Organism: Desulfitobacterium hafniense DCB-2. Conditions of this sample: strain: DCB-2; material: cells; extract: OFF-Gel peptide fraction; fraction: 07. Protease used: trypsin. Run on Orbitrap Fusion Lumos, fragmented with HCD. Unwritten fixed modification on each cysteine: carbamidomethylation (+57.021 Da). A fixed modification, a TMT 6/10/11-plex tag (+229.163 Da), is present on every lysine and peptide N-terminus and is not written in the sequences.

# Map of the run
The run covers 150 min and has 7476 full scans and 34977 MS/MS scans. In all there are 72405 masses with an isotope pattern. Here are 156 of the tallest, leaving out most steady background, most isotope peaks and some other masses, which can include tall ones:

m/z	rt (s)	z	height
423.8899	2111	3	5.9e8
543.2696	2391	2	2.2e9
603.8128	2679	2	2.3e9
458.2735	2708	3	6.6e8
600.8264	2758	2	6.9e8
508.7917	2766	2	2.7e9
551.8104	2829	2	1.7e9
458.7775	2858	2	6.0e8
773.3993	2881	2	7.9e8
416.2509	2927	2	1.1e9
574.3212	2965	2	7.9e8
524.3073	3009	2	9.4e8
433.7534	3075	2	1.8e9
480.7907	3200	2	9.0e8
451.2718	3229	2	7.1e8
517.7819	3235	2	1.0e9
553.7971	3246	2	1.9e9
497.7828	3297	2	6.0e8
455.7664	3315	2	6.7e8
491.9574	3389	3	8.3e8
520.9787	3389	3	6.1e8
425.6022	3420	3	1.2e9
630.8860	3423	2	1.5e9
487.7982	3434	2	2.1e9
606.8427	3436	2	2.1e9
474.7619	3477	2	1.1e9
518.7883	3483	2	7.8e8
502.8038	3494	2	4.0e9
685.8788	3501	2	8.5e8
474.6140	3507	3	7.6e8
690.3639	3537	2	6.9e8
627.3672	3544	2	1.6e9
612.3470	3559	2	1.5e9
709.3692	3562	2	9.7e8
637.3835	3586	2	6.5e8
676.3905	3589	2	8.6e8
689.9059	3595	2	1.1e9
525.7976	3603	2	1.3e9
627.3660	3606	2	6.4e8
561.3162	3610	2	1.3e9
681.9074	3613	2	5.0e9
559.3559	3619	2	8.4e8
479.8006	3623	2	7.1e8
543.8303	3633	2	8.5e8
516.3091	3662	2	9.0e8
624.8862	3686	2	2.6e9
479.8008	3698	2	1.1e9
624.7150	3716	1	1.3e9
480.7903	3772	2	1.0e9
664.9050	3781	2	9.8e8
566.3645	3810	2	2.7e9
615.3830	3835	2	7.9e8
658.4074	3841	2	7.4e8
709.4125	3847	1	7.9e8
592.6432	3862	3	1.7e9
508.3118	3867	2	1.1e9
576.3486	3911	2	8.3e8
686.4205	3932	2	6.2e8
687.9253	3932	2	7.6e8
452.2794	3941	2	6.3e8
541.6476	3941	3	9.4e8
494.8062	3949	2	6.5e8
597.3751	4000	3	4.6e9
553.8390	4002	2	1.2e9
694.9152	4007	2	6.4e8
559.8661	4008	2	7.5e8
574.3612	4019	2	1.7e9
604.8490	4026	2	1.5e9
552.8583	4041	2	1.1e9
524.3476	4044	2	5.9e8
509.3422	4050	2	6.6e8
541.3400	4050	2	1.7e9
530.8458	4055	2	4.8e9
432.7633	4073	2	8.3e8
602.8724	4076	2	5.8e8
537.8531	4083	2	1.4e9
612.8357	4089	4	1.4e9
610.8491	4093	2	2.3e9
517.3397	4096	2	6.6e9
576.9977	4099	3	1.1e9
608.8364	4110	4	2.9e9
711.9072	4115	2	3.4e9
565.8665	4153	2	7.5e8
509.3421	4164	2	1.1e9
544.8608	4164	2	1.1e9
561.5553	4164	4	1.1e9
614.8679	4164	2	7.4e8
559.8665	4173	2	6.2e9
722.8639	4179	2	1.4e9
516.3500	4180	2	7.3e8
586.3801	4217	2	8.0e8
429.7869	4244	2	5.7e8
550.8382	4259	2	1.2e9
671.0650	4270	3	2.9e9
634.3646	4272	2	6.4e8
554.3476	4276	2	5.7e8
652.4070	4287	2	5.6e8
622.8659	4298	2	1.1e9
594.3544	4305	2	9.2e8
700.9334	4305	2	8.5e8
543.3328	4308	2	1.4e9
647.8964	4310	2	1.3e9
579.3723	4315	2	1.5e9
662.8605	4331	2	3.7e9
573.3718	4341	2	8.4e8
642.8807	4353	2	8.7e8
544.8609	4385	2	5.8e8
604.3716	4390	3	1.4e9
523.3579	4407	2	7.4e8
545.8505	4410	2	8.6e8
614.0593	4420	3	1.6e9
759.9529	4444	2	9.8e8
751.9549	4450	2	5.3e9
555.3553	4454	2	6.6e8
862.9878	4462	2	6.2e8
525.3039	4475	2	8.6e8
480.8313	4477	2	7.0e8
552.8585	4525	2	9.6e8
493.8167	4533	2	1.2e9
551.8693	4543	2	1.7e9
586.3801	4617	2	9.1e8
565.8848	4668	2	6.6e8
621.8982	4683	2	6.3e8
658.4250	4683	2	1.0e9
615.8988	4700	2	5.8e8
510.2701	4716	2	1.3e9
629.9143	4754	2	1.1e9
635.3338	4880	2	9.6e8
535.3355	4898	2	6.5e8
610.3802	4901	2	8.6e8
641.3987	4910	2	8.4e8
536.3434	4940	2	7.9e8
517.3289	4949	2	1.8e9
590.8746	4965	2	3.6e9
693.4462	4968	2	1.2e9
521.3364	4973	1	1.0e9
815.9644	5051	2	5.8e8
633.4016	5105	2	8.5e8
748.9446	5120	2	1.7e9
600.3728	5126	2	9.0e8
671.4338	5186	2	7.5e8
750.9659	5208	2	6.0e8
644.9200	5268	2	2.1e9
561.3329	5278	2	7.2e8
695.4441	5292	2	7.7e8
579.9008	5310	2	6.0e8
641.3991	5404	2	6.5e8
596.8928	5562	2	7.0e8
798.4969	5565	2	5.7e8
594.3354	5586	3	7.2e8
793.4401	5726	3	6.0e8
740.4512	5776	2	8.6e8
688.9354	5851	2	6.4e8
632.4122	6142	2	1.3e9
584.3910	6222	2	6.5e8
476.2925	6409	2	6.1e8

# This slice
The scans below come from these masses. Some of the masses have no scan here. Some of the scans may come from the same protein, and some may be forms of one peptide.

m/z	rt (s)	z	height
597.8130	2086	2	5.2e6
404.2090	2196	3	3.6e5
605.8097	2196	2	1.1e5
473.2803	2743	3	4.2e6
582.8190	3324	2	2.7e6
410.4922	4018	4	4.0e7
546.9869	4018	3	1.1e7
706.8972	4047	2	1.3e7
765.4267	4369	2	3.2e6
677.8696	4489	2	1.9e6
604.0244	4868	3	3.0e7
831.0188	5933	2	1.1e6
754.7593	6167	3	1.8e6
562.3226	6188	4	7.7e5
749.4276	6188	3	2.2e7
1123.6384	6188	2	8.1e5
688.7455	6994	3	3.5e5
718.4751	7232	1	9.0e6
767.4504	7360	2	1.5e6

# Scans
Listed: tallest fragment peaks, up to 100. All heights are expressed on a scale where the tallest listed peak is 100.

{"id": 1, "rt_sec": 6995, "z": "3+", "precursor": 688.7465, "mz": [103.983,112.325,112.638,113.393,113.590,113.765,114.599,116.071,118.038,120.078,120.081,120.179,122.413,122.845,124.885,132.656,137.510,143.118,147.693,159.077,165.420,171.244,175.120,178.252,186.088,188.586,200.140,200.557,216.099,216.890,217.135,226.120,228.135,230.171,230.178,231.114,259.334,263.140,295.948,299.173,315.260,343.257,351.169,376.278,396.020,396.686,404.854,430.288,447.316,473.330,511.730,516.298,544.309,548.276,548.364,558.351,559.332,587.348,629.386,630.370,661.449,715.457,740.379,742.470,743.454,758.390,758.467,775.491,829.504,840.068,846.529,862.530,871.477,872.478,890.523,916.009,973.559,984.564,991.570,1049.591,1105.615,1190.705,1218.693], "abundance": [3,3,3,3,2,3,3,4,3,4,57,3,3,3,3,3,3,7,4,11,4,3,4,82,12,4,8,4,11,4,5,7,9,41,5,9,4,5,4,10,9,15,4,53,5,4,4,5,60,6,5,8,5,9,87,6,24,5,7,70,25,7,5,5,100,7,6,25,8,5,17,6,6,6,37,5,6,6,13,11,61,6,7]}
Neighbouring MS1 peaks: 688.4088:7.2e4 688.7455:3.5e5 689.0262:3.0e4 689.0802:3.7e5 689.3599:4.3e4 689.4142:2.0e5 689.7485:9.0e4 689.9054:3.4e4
Ion assignments: immonium F = 120.08; internal TG = 159.08; internal AN = 186.09; internal NL-CO = 200.14; internal TGG = 216.10; internal NL = 228.14; whole tag = 230.17; internal IAN = 299.17; a(1) = 315.26; b(1) = 343.26; y(1) = 376.28; b(2) = 430.29; y(2) = 447.32; y(3) = 548.36; b(3) = 559.33; b(4) = 630.37; y(4) = 661.45; a(5) = 715.46; b(5) = 743.45; y(5)-NH3 = 758.47; y(5) = 775.49; y(6)-NH3 = 829.50; y(6) = 846.53; a(6) = 862.53; b(6) = 890.52; b(7)-H2O = 973.56; b(7) = 991.57; b(9) = 1105.62; a(10) = 1190.71; b(10) = 1218.69
Assignment: ISQ(deam)ALFTGGIANLTAK
How sure: 99%
Protein: Tyrosine--tRNA ligase (tyrS, B8G0N6)

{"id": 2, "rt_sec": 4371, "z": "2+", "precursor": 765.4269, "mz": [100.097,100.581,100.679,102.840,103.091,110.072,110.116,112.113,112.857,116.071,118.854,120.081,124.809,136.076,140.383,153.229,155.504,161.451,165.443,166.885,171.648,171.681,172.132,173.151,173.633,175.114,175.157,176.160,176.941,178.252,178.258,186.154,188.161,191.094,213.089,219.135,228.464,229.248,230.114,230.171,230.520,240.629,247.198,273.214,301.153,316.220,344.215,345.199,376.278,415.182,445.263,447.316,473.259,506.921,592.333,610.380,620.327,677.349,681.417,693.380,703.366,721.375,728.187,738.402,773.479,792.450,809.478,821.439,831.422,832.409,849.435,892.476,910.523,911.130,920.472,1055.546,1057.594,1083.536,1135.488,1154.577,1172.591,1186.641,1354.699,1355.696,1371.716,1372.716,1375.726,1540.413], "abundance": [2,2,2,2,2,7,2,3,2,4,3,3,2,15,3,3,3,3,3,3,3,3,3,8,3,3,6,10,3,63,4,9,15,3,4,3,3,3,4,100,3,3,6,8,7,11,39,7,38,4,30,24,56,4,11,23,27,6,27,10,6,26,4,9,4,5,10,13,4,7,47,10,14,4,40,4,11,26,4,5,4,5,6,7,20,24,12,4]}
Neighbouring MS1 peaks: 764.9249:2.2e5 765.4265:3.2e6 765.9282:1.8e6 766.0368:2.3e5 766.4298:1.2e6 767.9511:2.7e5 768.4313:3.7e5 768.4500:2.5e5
Ion assignments: immonium F = 120.08; immonium Y = 136.08; internal TQ = 230.11; whole tag = 230.17; internal TQA = 301.15; a(1) = 316.22; b(1) = 344.22; y(1) = 376.28; a(2) = 445.26; y(2) = 447.32; b(2) = 473.26; a(3) = 592.33; y(3) = 610.38; b(3) = 620.33; y(4) = 681.42; a(4) = 693.38; b(4)-H2O = 703.37; b(4) = 721.38; y(5)-NH3 = 792.45; y(5) = 809.48; a(5) = 821.44; b(5)-H2O = 831.42; b(5)-NH3 = 832.41; b(5) = 849.44; a(6) = 892.48; y(6) = 910.52; b(6) = 920.47; a(7) = 1055.55; y(7) = 1057.59; b(7) = 1083.54; b(8) = 1154.58; y(8) = 1186.64
Assignment: NEFTQAYAK
How sure: 99%
Protein: Ribonuclease H (Dhaf_2944, B8FYP4)

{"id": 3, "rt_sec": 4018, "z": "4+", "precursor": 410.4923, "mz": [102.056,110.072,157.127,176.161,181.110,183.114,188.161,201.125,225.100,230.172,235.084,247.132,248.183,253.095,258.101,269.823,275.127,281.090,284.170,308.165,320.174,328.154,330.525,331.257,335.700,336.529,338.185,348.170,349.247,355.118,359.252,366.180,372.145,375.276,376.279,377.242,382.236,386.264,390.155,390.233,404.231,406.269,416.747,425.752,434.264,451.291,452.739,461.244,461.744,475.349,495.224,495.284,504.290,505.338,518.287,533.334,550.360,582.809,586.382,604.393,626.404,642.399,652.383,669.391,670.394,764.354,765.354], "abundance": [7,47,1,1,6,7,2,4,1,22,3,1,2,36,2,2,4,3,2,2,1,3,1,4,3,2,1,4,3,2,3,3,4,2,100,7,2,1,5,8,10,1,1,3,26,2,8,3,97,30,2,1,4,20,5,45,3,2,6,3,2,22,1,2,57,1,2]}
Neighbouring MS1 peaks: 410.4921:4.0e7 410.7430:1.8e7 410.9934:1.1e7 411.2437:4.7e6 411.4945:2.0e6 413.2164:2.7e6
Ion assignments: immonium E = 102.06; immonium H = 110.07; internal HD-CO = 225.10; whole tag = 230.17; internal HH-CO = 247.13; internal HD = 253.10; b(5)³⁺ = 269.82; internal HH = 275.13; b(6)³⁺ = 308.17; b(4)²⁺ = 335.70; a(1) = 349.25; y(1)-NH3 = 359.25; internal HDL = 366.18; y(1) = 376.28; b(1) = 377.24; internal HHD = 390.16; b(5)²⁺ = 404.23; a(2) = 406.27; b(2) = 434.26; b(6)-H2O²⁺ = 452.74; b(6)²⁺ = 461.74; y(2) = 475.35; internal HDLE = 495.22; a(3) = 505.34; b(7)²⁺ = 518.29; b(3) = 533.33; b(8)²⁺ = 582.81; y(3)-H2O = 586.38; y(3) = 604.39; a(4) = 642.40; b(4)-H2O = 652.38; b(4) = 670.39
Assignment: FGVHHDLEVK
How sure: 99%
Protein: Cysteine-rich domain-containing protein (Dhaf_2911, B8FYL1)

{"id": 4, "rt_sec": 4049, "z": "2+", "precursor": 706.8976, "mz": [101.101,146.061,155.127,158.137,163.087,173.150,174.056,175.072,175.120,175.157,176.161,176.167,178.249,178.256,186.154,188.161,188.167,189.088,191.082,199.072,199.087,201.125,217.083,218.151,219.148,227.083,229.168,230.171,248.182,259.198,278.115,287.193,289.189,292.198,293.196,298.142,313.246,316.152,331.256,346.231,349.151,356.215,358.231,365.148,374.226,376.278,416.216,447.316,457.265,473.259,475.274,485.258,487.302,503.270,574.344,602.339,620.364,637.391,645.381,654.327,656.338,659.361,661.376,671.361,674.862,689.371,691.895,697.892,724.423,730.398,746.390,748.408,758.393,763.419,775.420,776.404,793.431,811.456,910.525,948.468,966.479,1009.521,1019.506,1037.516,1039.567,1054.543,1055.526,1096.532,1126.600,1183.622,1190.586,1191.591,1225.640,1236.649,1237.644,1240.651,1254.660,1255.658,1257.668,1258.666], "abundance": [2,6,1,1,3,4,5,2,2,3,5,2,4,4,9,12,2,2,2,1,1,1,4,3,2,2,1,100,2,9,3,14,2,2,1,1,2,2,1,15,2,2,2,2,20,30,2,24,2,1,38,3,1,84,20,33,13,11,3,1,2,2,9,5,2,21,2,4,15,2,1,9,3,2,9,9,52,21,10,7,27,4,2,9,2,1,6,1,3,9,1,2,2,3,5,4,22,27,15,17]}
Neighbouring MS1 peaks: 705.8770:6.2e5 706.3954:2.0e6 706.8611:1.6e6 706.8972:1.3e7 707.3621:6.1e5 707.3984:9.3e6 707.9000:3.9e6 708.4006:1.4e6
Ion assignments: internal SS = 175.07; internal SE-CO = 189.09; internal SE-H2O = 199.07; internal SE = 217.08; whole tag = 230.17; a(1) = 259.20; internal SW(kyn) = 278.12; b(1) = 287.19; internal SEV-H2O = 298.14; internal SEV = 316.15; a(2) = 346.23; internal SW(kyn)A = 349.15; b(2)-H2O = 356.22; internal SSW(kyn) = 365.15; b(2) = 374.23; y(1) = 376.28; y(2) = 447.32; a(3) = 475.27; b(3)-H2O = 485.26; b(3) = 503.27; a(4) = 574.34; b(4) = 602.34; y(3)-NH3 = 620.36; y(3) = 637.39; a(5) = 661.38; b(5)-H2O = 671.36; b(5) = 689.37; parent-H2O²⁺ = 697.89; y(4) = 724.42; a(6) = 748.41; b(6)-H2O = 758.39; b(6) = 776.40; y(5) = 811.46; y(6) = 910.53; b(7)-H2O = 948.47; b(7) = 966.48; a(8) = 1009.52; b(8)-H2O = 1019.51; b(8) = 1037.52; y(7) = 1039.57; y(8) = 1126.60
Assignment: GSEVSSW(kyn)AK
How sure: 90%
Protein: Cysteine-rich domain-containing protein (Dhaf_2911, B8FYL1)

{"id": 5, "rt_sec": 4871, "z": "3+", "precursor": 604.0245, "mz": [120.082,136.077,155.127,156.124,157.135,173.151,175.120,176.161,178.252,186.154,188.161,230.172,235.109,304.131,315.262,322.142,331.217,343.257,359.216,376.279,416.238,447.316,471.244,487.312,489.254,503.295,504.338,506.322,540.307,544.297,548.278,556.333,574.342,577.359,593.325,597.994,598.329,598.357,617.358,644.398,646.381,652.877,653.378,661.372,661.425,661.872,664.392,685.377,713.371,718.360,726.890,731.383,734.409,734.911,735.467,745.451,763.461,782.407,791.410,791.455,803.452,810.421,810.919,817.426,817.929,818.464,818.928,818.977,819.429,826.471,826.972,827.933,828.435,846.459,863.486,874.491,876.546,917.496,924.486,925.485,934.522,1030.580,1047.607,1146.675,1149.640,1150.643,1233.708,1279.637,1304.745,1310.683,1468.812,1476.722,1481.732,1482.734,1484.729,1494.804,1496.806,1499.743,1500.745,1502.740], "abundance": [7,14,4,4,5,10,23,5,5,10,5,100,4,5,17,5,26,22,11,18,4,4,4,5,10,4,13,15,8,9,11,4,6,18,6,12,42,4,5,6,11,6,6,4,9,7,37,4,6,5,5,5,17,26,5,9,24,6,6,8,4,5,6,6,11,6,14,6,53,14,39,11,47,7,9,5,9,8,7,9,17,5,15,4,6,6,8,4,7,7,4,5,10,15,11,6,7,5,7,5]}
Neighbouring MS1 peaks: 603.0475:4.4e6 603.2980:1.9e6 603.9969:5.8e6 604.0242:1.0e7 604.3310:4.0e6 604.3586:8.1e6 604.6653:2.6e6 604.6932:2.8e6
Ion assignments: immonium Y = 136.08; y(1) = 175.12; whole tag = 230.17; internal YAS-H2O = 304.13; a(1) = 315.26; internal YAS = 322.14; y(3)²⁺ = 331.22; b(1) = 343.26; b(2) = 506.32; b(3) = 577.36; y(9)²⁺ = 617.36; y(3)-NH3 = 644.40; b(4)-H2O = 646.38; y(10)²⁺ = 652.88; y(10)²⁺ iso1 = 653.38; y(3) = 661.43; b(4) = 664.39; y(11)²⁺ = 734.41; y(11)²⁺ iso1 = 734.91; a(5) = 735.47; b(5)-H2O = 745.45; b(5) = 763.46; y(5)-NH3 = 846.46; y(5) = 863.49; b(6) = 876.55; y(6)-NH3 = 917.50; y(6) = 934.52; y(7)-NH3 = 1030.58; y(7) = 1047.61; y(8) = 1146.68; b(9) = 1149.64; b(9) iso1 = 1150.64; y(9) = 1233.71; y(10) = 1304.75
Assignment: IYASVLASDKER
How sure: 99%
Protein: Cysteine-rich domain-containing protein (Dhaf_2911, B8FYL1)

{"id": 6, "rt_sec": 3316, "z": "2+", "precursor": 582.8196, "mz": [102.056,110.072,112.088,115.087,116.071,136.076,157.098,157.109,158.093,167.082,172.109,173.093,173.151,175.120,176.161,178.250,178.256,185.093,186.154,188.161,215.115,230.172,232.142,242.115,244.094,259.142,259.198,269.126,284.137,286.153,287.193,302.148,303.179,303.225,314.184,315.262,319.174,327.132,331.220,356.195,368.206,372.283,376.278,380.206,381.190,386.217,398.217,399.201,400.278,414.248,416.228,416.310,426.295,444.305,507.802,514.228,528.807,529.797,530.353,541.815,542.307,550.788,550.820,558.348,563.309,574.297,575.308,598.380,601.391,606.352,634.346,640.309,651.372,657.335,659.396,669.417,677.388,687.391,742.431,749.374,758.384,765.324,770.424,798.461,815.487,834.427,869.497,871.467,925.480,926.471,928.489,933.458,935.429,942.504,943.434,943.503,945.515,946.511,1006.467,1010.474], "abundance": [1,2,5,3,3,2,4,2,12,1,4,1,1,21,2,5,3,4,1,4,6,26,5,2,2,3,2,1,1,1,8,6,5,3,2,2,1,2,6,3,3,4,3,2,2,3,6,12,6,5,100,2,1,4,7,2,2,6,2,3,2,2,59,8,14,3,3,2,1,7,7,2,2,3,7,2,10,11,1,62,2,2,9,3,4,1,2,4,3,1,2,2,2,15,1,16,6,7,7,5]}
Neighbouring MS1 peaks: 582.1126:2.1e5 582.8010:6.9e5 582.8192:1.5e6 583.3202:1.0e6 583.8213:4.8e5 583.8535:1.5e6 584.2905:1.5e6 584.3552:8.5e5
Ion assignments: immonium E = 102.06; immonium R-NH3 = 112.09; y(1)-H2O = 157.11; y(1)-NH3 = 158.09; y(1) = 175.12; y(2)-NH3 = 215.12; whole tag = 230.17; y(2) = 232.14; a(1) = 303.23; y(3)-NH3 = 314.18; b(1) = 331.22; y(4)-CH4SO = 414.25; a(2) = 416.31; b(2)-H2O = 426.30; b(2) = 444.31; a(3) = 530.35; parent-CH4SO²⁺ = 550.82; b(3) = 558.35; y(6)-CH4SO = 657.34; a(4) = 659.40; b(4) = 687.39; y(7)-CH4SO = 770.42; b(5) = 834.43; b(6)-CH4SO = 869.50
Assignment: TINEM(ox)VGR
How sure: 90%
Protein: Glutamate synthase (Ferredoxin) (Dhaf_0946, B8FYC2)

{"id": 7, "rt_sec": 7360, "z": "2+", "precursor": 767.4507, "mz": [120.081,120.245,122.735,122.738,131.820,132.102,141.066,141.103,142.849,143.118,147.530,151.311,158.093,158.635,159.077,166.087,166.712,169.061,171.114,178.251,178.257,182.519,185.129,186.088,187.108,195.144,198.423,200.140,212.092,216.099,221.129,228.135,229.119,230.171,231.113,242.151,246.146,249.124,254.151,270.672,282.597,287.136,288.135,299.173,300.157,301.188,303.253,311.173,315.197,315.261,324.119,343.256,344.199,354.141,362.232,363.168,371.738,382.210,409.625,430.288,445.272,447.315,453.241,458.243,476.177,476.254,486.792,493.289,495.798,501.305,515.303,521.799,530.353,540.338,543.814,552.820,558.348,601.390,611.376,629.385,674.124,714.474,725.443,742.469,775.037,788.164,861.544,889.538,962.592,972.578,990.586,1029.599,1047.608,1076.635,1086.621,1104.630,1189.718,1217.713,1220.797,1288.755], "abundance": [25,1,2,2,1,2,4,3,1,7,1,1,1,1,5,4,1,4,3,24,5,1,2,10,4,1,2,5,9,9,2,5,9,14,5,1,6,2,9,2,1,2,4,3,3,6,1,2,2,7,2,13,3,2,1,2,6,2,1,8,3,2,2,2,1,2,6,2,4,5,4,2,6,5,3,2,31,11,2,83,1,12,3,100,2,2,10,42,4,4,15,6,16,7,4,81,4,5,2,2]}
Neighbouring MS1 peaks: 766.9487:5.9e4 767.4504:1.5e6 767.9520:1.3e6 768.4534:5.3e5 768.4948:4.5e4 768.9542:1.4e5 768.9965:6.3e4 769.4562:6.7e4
Ion assignments: immonium F = 120.08; y(1) = 132.10; internal TG-H2O = 141.07; internal GI-CO = 143.12; internal AN-CO = 158.09; internal TG = 159.08; internal GI = 171.11; internal AL = 185.13; internal AN = 186.09; internal SQ = 216.10; internal FT-CO = 221.13; y(2)-H2O = 228.14; y(2)-NH3 = 229.12; whole tag = 230.17; internal FT-H2O = 231.11; internal GIA = 242.15; y(2) = 246.15; internal FT = 249.12; internal SQA = 287.14; y(3)-H2O = 299.17; y(3)-NH3 = 300.16; a(1) = 315.26; b(1) = 343.26; internal FTGG = 363.17; b(2) = 430.29; a(3) = 530.35; b(3)-H2O = 540.34; b(3) = 558.35; a(4) = 601.39; b(4)-H2O = 611.38; b(4) = 629.39; a(5) = 714.47; b(5)-NH3 = 725.44; b(5) = 742.47; a(6) = 861.54; b(6) = 889.54; a(7) = 962.59; b(7)-H2O = 972.58; b(7) = 990.59; b(8)-H2O = 1029.60; b(8) = 1047.61; a(9) = 1076.64; b(9)-H2O = 1086.62; b(9) = 1104.63; a(10) = 1189.72; b(10) = 1217.71; b(11) = 1288.76
Assignment: ISQALFTGGIANL
How sure: 99%
Protein: Tyrosine--tRNA ligase (tyrS, B8G0N6)

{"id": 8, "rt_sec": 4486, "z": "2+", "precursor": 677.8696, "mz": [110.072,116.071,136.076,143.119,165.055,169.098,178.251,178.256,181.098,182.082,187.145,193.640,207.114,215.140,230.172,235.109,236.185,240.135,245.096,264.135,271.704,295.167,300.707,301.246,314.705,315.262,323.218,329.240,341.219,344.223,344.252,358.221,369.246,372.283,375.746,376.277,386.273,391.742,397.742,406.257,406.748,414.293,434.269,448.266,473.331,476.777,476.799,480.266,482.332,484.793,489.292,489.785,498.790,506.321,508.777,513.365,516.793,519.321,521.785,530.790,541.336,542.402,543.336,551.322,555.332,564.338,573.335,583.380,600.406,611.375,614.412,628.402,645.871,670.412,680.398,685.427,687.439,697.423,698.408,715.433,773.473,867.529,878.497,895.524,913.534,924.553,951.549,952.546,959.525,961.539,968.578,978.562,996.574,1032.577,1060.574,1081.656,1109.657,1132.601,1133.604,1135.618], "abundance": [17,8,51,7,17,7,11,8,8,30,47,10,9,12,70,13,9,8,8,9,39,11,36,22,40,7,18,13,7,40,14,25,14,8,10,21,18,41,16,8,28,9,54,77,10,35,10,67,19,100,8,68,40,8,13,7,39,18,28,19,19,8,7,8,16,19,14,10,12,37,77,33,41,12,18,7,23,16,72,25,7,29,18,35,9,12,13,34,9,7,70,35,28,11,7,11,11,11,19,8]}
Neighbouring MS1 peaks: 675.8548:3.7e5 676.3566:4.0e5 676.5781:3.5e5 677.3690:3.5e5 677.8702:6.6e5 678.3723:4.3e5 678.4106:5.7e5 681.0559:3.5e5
Ion assignments: immonium Y = 136.08; y(1) = 182.08; whole tag = 230.17; y(2) = 295.17; b(4)²⁺ = 358.22; b(1) = 386.27; b(5)-H2O²⁺ = 397.74; b(5)²⁺ = 406.75; b(6)²⁺ = 480.27; b(2)-NH3 = 482.33; b(7)-H2O²⁺ = 521.79; b(7)²⁺ = 530.79; a(3) = 600.41; b(3)-NH3 = 611.38; b(3) = 628.40; parent-CH4SO²⁺ = 645.87; a(4) = 687.44; b(4)-H2O = 697.42; b(4)-NH3 = 698.41; b(4) = 715.43; b(6)-CH4SO = 895.52; b(6) = 959.53; b(7)-CH4SO = 996.57; a(7) = 1032.58; b(7) = 1060.57; b(8)-CH4SO = 1109.66
Assignment: RLESPM(ox)TLY
How sure: 99%
Protein: Tyrosine--tRNA ligase (tyrS, B8G0N6)

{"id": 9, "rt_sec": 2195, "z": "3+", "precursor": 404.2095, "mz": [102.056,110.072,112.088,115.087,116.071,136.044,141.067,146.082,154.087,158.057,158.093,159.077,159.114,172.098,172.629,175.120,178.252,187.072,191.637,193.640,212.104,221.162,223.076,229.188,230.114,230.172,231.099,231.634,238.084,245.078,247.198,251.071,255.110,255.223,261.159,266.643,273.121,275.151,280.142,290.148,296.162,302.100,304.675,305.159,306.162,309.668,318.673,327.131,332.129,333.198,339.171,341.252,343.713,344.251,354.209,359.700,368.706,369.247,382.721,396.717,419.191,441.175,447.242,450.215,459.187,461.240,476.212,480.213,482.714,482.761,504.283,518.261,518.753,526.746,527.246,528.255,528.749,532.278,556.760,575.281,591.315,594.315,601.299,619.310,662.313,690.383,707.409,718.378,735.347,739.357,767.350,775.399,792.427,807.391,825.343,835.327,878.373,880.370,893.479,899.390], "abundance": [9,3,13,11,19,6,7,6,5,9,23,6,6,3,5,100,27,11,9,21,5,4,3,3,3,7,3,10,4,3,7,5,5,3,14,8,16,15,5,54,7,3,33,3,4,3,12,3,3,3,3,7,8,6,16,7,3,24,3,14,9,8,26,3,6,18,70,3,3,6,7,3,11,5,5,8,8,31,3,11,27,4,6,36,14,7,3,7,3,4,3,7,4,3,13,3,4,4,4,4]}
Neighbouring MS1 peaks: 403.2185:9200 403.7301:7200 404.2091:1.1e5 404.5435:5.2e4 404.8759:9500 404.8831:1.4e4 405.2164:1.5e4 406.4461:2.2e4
Ion assignments: immonium E = 102.06; immonium R-NH3 = 112.09; y(1)-NH3 = 158.09; internal GE-CO = 159.08; y(1) = 175.12; internal GE = 187.07; b(1)²⁺ = 193.64; internal M(diox)S-CO = 223.08; whole tag = 230.17; internal ED = 245.08; internal M(diox)S = 251.07; b(2)-NH3²⁺ = 266.64; y(2)-NH3 = 273.12; y(2) = 290.15; internal GED = 302.10; b(3)-H2O²⁺ = 309.67; b(3)²⁺ = 318.67; b(5)²⁺ = 396.72; y(3) = 419.19; y(4)-NH3 = 459.19; b(6)²⁺ = 461.24; y(4) = 476.21; b(7)²⁺ = 518.75; b(2)-NH3 = 532.28; y(5) = 575.28; b(3)-NH3 = 619.31; y(6) = 662.31; b(4)-NH3 = 718.38; b(5)-NH3 = 775.40; b(5) = 792.43; y(7) = 825.34
Assignment: RM(diox)SVGEDR
How sure: 90%
Protein: Tyrosine--tRNA ligase (tyrS, B8G0N6)

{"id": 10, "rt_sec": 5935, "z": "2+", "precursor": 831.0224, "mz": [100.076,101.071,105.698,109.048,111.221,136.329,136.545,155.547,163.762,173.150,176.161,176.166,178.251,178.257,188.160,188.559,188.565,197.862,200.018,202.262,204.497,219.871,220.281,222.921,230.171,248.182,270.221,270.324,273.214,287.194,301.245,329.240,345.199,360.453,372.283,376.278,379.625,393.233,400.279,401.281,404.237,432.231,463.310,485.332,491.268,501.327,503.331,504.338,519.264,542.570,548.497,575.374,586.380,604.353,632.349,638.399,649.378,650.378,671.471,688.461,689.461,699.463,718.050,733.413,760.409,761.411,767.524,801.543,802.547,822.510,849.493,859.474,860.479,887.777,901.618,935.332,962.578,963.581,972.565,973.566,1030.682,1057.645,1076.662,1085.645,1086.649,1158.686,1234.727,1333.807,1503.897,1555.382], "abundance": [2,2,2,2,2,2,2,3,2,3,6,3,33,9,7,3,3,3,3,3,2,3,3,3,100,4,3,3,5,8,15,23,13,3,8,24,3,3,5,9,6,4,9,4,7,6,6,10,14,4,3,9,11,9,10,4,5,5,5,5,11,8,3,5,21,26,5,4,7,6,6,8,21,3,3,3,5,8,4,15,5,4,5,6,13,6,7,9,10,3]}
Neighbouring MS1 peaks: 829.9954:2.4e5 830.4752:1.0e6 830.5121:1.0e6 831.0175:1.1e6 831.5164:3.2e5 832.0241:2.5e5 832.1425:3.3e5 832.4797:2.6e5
Ion assignments: whole tag = 230.17; a(1) = 301.25; b(1) = 329.24; y(1) = 376.28; y(2) = 463.31; b(3) = 485.33; b(4) = 586.38; a(5) = 671.47; b(5) = 699.46; parent-NH3²⁺ = 822.51; y(6) = 849.49; y(7) = 962.58; y(8)-H2O = 1057.65; b(9) = 1085.65
Assignment: VVGTIIGSEISK
How sure: 90%
Protein: Glutamate synthase (Ferredoxin) (Dhaf_0946, B8FYC2)
Likely interfering peptide: DSSLQVLLAQK/2 at m/z 830.51, with b(2) = 432.23; y(2) = 504.34; b(3) = 519.26; y(3) = 575.37; b(4) = 632.35; y(4) = 688.46; b(5) = 760.41; y(5) = 801.54; b(6) = 859.47; b(7) = 972.57

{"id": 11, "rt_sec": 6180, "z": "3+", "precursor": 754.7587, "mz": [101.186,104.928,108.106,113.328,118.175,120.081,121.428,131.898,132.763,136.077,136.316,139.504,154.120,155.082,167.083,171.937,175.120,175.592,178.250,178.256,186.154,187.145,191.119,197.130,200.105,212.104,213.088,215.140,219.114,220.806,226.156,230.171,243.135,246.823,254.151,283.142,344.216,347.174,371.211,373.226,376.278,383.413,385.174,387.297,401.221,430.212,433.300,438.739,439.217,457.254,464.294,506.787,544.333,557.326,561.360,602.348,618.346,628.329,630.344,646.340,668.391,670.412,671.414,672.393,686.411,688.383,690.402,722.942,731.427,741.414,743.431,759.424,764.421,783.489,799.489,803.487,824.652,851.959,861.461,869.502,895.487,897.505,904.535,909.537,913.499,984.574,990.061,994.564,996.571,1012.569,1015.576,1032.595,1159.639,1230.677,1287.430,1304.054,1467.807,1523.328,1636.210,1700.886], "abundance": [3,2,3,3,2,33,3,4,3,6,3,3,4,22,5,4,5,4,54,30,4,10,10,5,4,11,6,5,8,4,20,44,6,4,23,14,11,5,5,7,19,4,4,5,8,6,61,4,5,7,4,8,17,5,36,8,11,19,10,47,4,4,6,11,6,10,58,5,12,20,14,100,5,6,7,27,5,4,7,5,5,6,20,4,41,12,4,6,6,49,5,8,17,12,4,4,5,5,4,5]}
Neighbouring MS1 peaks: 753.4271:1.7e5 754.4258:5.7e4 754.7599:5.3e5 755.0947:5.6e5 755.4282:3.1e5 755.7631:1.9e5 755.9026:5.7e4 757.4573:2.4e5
Ion assignments: no assignments
Assignment: unknown

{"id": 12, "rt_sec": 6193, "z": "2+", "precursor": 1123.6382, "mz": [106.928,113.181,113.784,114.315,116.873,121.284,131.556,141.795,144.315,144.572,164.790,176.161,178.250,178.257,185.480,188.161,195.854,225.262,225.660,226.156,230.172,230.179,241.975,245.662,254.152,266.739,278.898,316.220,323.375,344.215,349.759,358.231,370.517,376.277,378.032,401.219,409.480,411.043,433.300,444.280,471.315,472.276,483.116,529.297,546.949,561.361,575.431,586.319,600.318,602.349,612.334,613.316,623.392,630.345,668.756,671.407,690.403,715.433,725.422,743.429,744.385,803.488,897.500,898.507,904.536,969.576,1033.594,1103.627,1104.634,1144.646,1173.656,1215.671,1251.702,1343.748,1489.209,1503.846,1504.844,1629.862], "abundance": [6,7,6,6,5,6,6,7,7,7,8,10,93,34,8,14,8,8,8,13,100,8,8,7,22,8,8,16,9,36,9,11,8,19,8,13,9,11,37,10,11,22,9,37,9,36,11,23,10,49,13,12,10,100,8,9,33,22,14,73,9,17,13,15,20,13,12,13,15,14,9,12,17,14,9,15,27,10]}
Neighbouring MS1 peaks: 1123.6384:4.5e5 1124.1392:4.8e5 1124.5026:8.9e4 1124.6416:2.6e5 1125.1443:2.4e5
Ion assignments: whole tag = 230.17; internal PGV = 254.15; a(1) = 316.22; b(1) = 344.22; y(1) = 376.28; internal PGVF = 401.22; y(2) = 433.30; a(2) = 444.28; b(2) = 472.28; b(3) = 529.30; y(3) = 561.36; internal PGVFAQ = 600.32; a(4) = 602.35; b(4)-H2O = 612.33; b(4)-NH3 = 613.32; b(4) = 630.35; y(4) = 690.40; a(5) = 715.43; b(5)-H2O = 725.42; b(5) = 743.43; y(5) = 803.49; b(7) = 897.50; b(7) iso1 = 898.51; y(6) = 904.54; y(8) = 1103.63; y(8) iso1 = 1104.63; y(12) = 1503.85; y(12) iso1 = 1504.84
Assignment: NQGTLPGVFAQTLEQGK
How sure: 99%
Protein: Carbamoyl phosphate synthase small chain (carA, B8FT11)

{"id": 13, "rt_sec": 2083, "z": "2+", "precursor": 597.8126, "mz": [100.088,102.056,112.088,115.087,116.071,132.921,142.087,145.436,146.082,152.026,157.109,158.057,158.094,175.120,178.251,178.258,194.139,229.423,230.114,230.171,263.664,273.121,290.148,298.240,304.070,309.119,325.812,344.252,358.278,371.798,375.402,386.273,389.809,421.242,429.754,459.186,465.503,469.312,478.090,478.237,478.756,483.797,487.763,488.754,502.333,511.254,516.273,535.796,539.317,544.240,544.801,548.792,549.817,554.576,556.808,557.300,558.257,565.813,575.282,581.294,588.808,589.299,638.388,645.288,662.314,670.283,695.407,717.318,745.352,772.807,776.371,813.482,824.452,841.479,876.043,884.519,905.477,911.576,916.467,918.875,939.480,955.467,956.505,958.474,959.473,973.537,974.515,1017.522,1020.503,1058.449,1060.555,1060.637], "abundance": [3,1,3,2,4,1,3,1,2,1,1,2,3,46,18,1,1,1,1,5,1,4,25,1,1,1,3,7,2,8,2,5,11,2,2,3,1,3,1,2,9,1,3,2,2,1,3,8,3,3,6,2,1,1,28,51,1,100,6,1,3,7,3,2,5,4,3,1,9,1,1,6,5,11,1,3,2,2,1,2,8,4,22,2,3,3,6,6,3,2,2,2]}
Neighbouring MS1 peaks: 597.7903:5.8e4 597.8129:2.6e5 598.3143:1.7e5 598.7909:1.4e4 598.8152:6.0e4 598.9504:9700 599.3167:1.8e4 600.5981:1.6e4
Compared with scan 9, this peptide measures about 16.00 Da lighter. Shared peaks include that scan's y(1), y(2), y(5) and y(6).
Ion assignments: immonium E = 102.06; immonium R-NH3 = 112.09; y(1)-H2O = 157.11; y(1)-NH3 = 158.09; y(1) = 175.12; whole tag = 230.17; y(2)-NH3 = 273.12; y(2) = 290.15; a(1) = 358.28; b(1) = 386.27; y(4)-NH3 = 459.19; b(2)-CH4SO = 469.31; y(5)-NH3 = 558.26; parent-CH4SO²⁺ = 565.81; y(5) = 575.28; parent-H2O²⁺ = 588.81; parent-NH3²⁺ = 589.30; y(6)-NH3 = 645.29; y(6) = 662.31; y(7)-CH4SO = 745.35; b(6)-CH4SO = 841.48; b(6) = 905.48; b(7)-CH4SO = 956.51; b(7) = 1020.50
Assignment: RM(ox)SVGEDR
How sure: 98%
Protein: Tyrosine--tRNA ligase (tyrS, B8G0N6)

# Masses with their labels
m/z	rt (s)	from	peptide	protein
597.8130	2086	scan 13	RM(ox)SVGEDR	tyrS
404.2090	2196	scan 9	RM(diox)SVGEDR	tyrS
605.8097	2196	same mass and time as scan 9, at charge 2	RM(diox)SVGEDR	tyrS
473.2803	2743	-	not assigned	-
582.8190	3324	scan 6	TINEM(ox)VGR	Glutamate synthase (Ferredoxin) (B8FYC2)
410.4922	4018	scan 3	FGVHHDLEVK	Cysteine-rich domain-containing protein (B8FYL1)
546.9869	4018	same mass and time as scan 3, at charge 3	FGVHHDLEVK	Cysteine-rich domain-containing protein (B8FYL1)
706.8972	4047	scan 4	GSEVSSW(kyn)AK	Cysteine-rich domain-containing protein (B8FYL1)
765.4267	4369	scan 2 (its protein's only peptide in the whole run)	NEFTQAYAK	Ribonuclease H (B8FYP4) (rests on one peptide)
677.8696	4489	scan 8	RLESPM(ox)TLY	tyrS
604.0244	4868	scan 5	IYASVLASDKER	Cysteine-rich domain-containing protein (B8FYL1)
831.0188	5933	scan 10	VVGTIIGSEISK	Glutamate synthase (Ferredoxin) (B8FYC2)
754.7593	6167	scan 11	not assigned	-
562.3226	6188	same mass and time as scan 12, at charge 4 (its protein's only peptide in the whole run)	NQGTLPGVFAQTLEQGK	carA (rests on one peptide)
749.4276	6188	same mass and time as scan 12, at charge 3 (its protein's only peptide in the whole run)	NQGTLPGVFAQTLEQGK	carA (rests on one peptide)
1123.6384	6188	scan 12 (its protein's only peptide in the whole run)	NQGTLPGVFAQTLEQGK	carA (rests on one peptide)
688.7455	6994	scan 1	ISQ(deam)ALFTGGIANLTAK	tyrS
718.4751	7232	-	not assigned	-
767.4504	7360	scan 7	ISQALFTGGIANL	tyrS

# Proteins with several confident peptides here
- Scans 1, 7, 8, 9 and 13: 4 peptides of Tyrosine--tRNA ligase (tyrS, B8G0N6). These scans cover residues 25-33, 207-214 and 319-334 of its 420 residues.
- Scans 3, 4 and 5: 3 peptides of Cysteine-rich domain-containing protein (Dhaf_2911, B8FYL1). These scans cover residues 40-48, 109-120 and 199-208 of its 339 residues.
- Scans 6 and 10: 2 peptides of Glutamate synthase (Ferredoxin) (Dhaf_0946, B8FYC2). These scans cover residues 1198-1205 and 1285-1296 of its 1539 residues.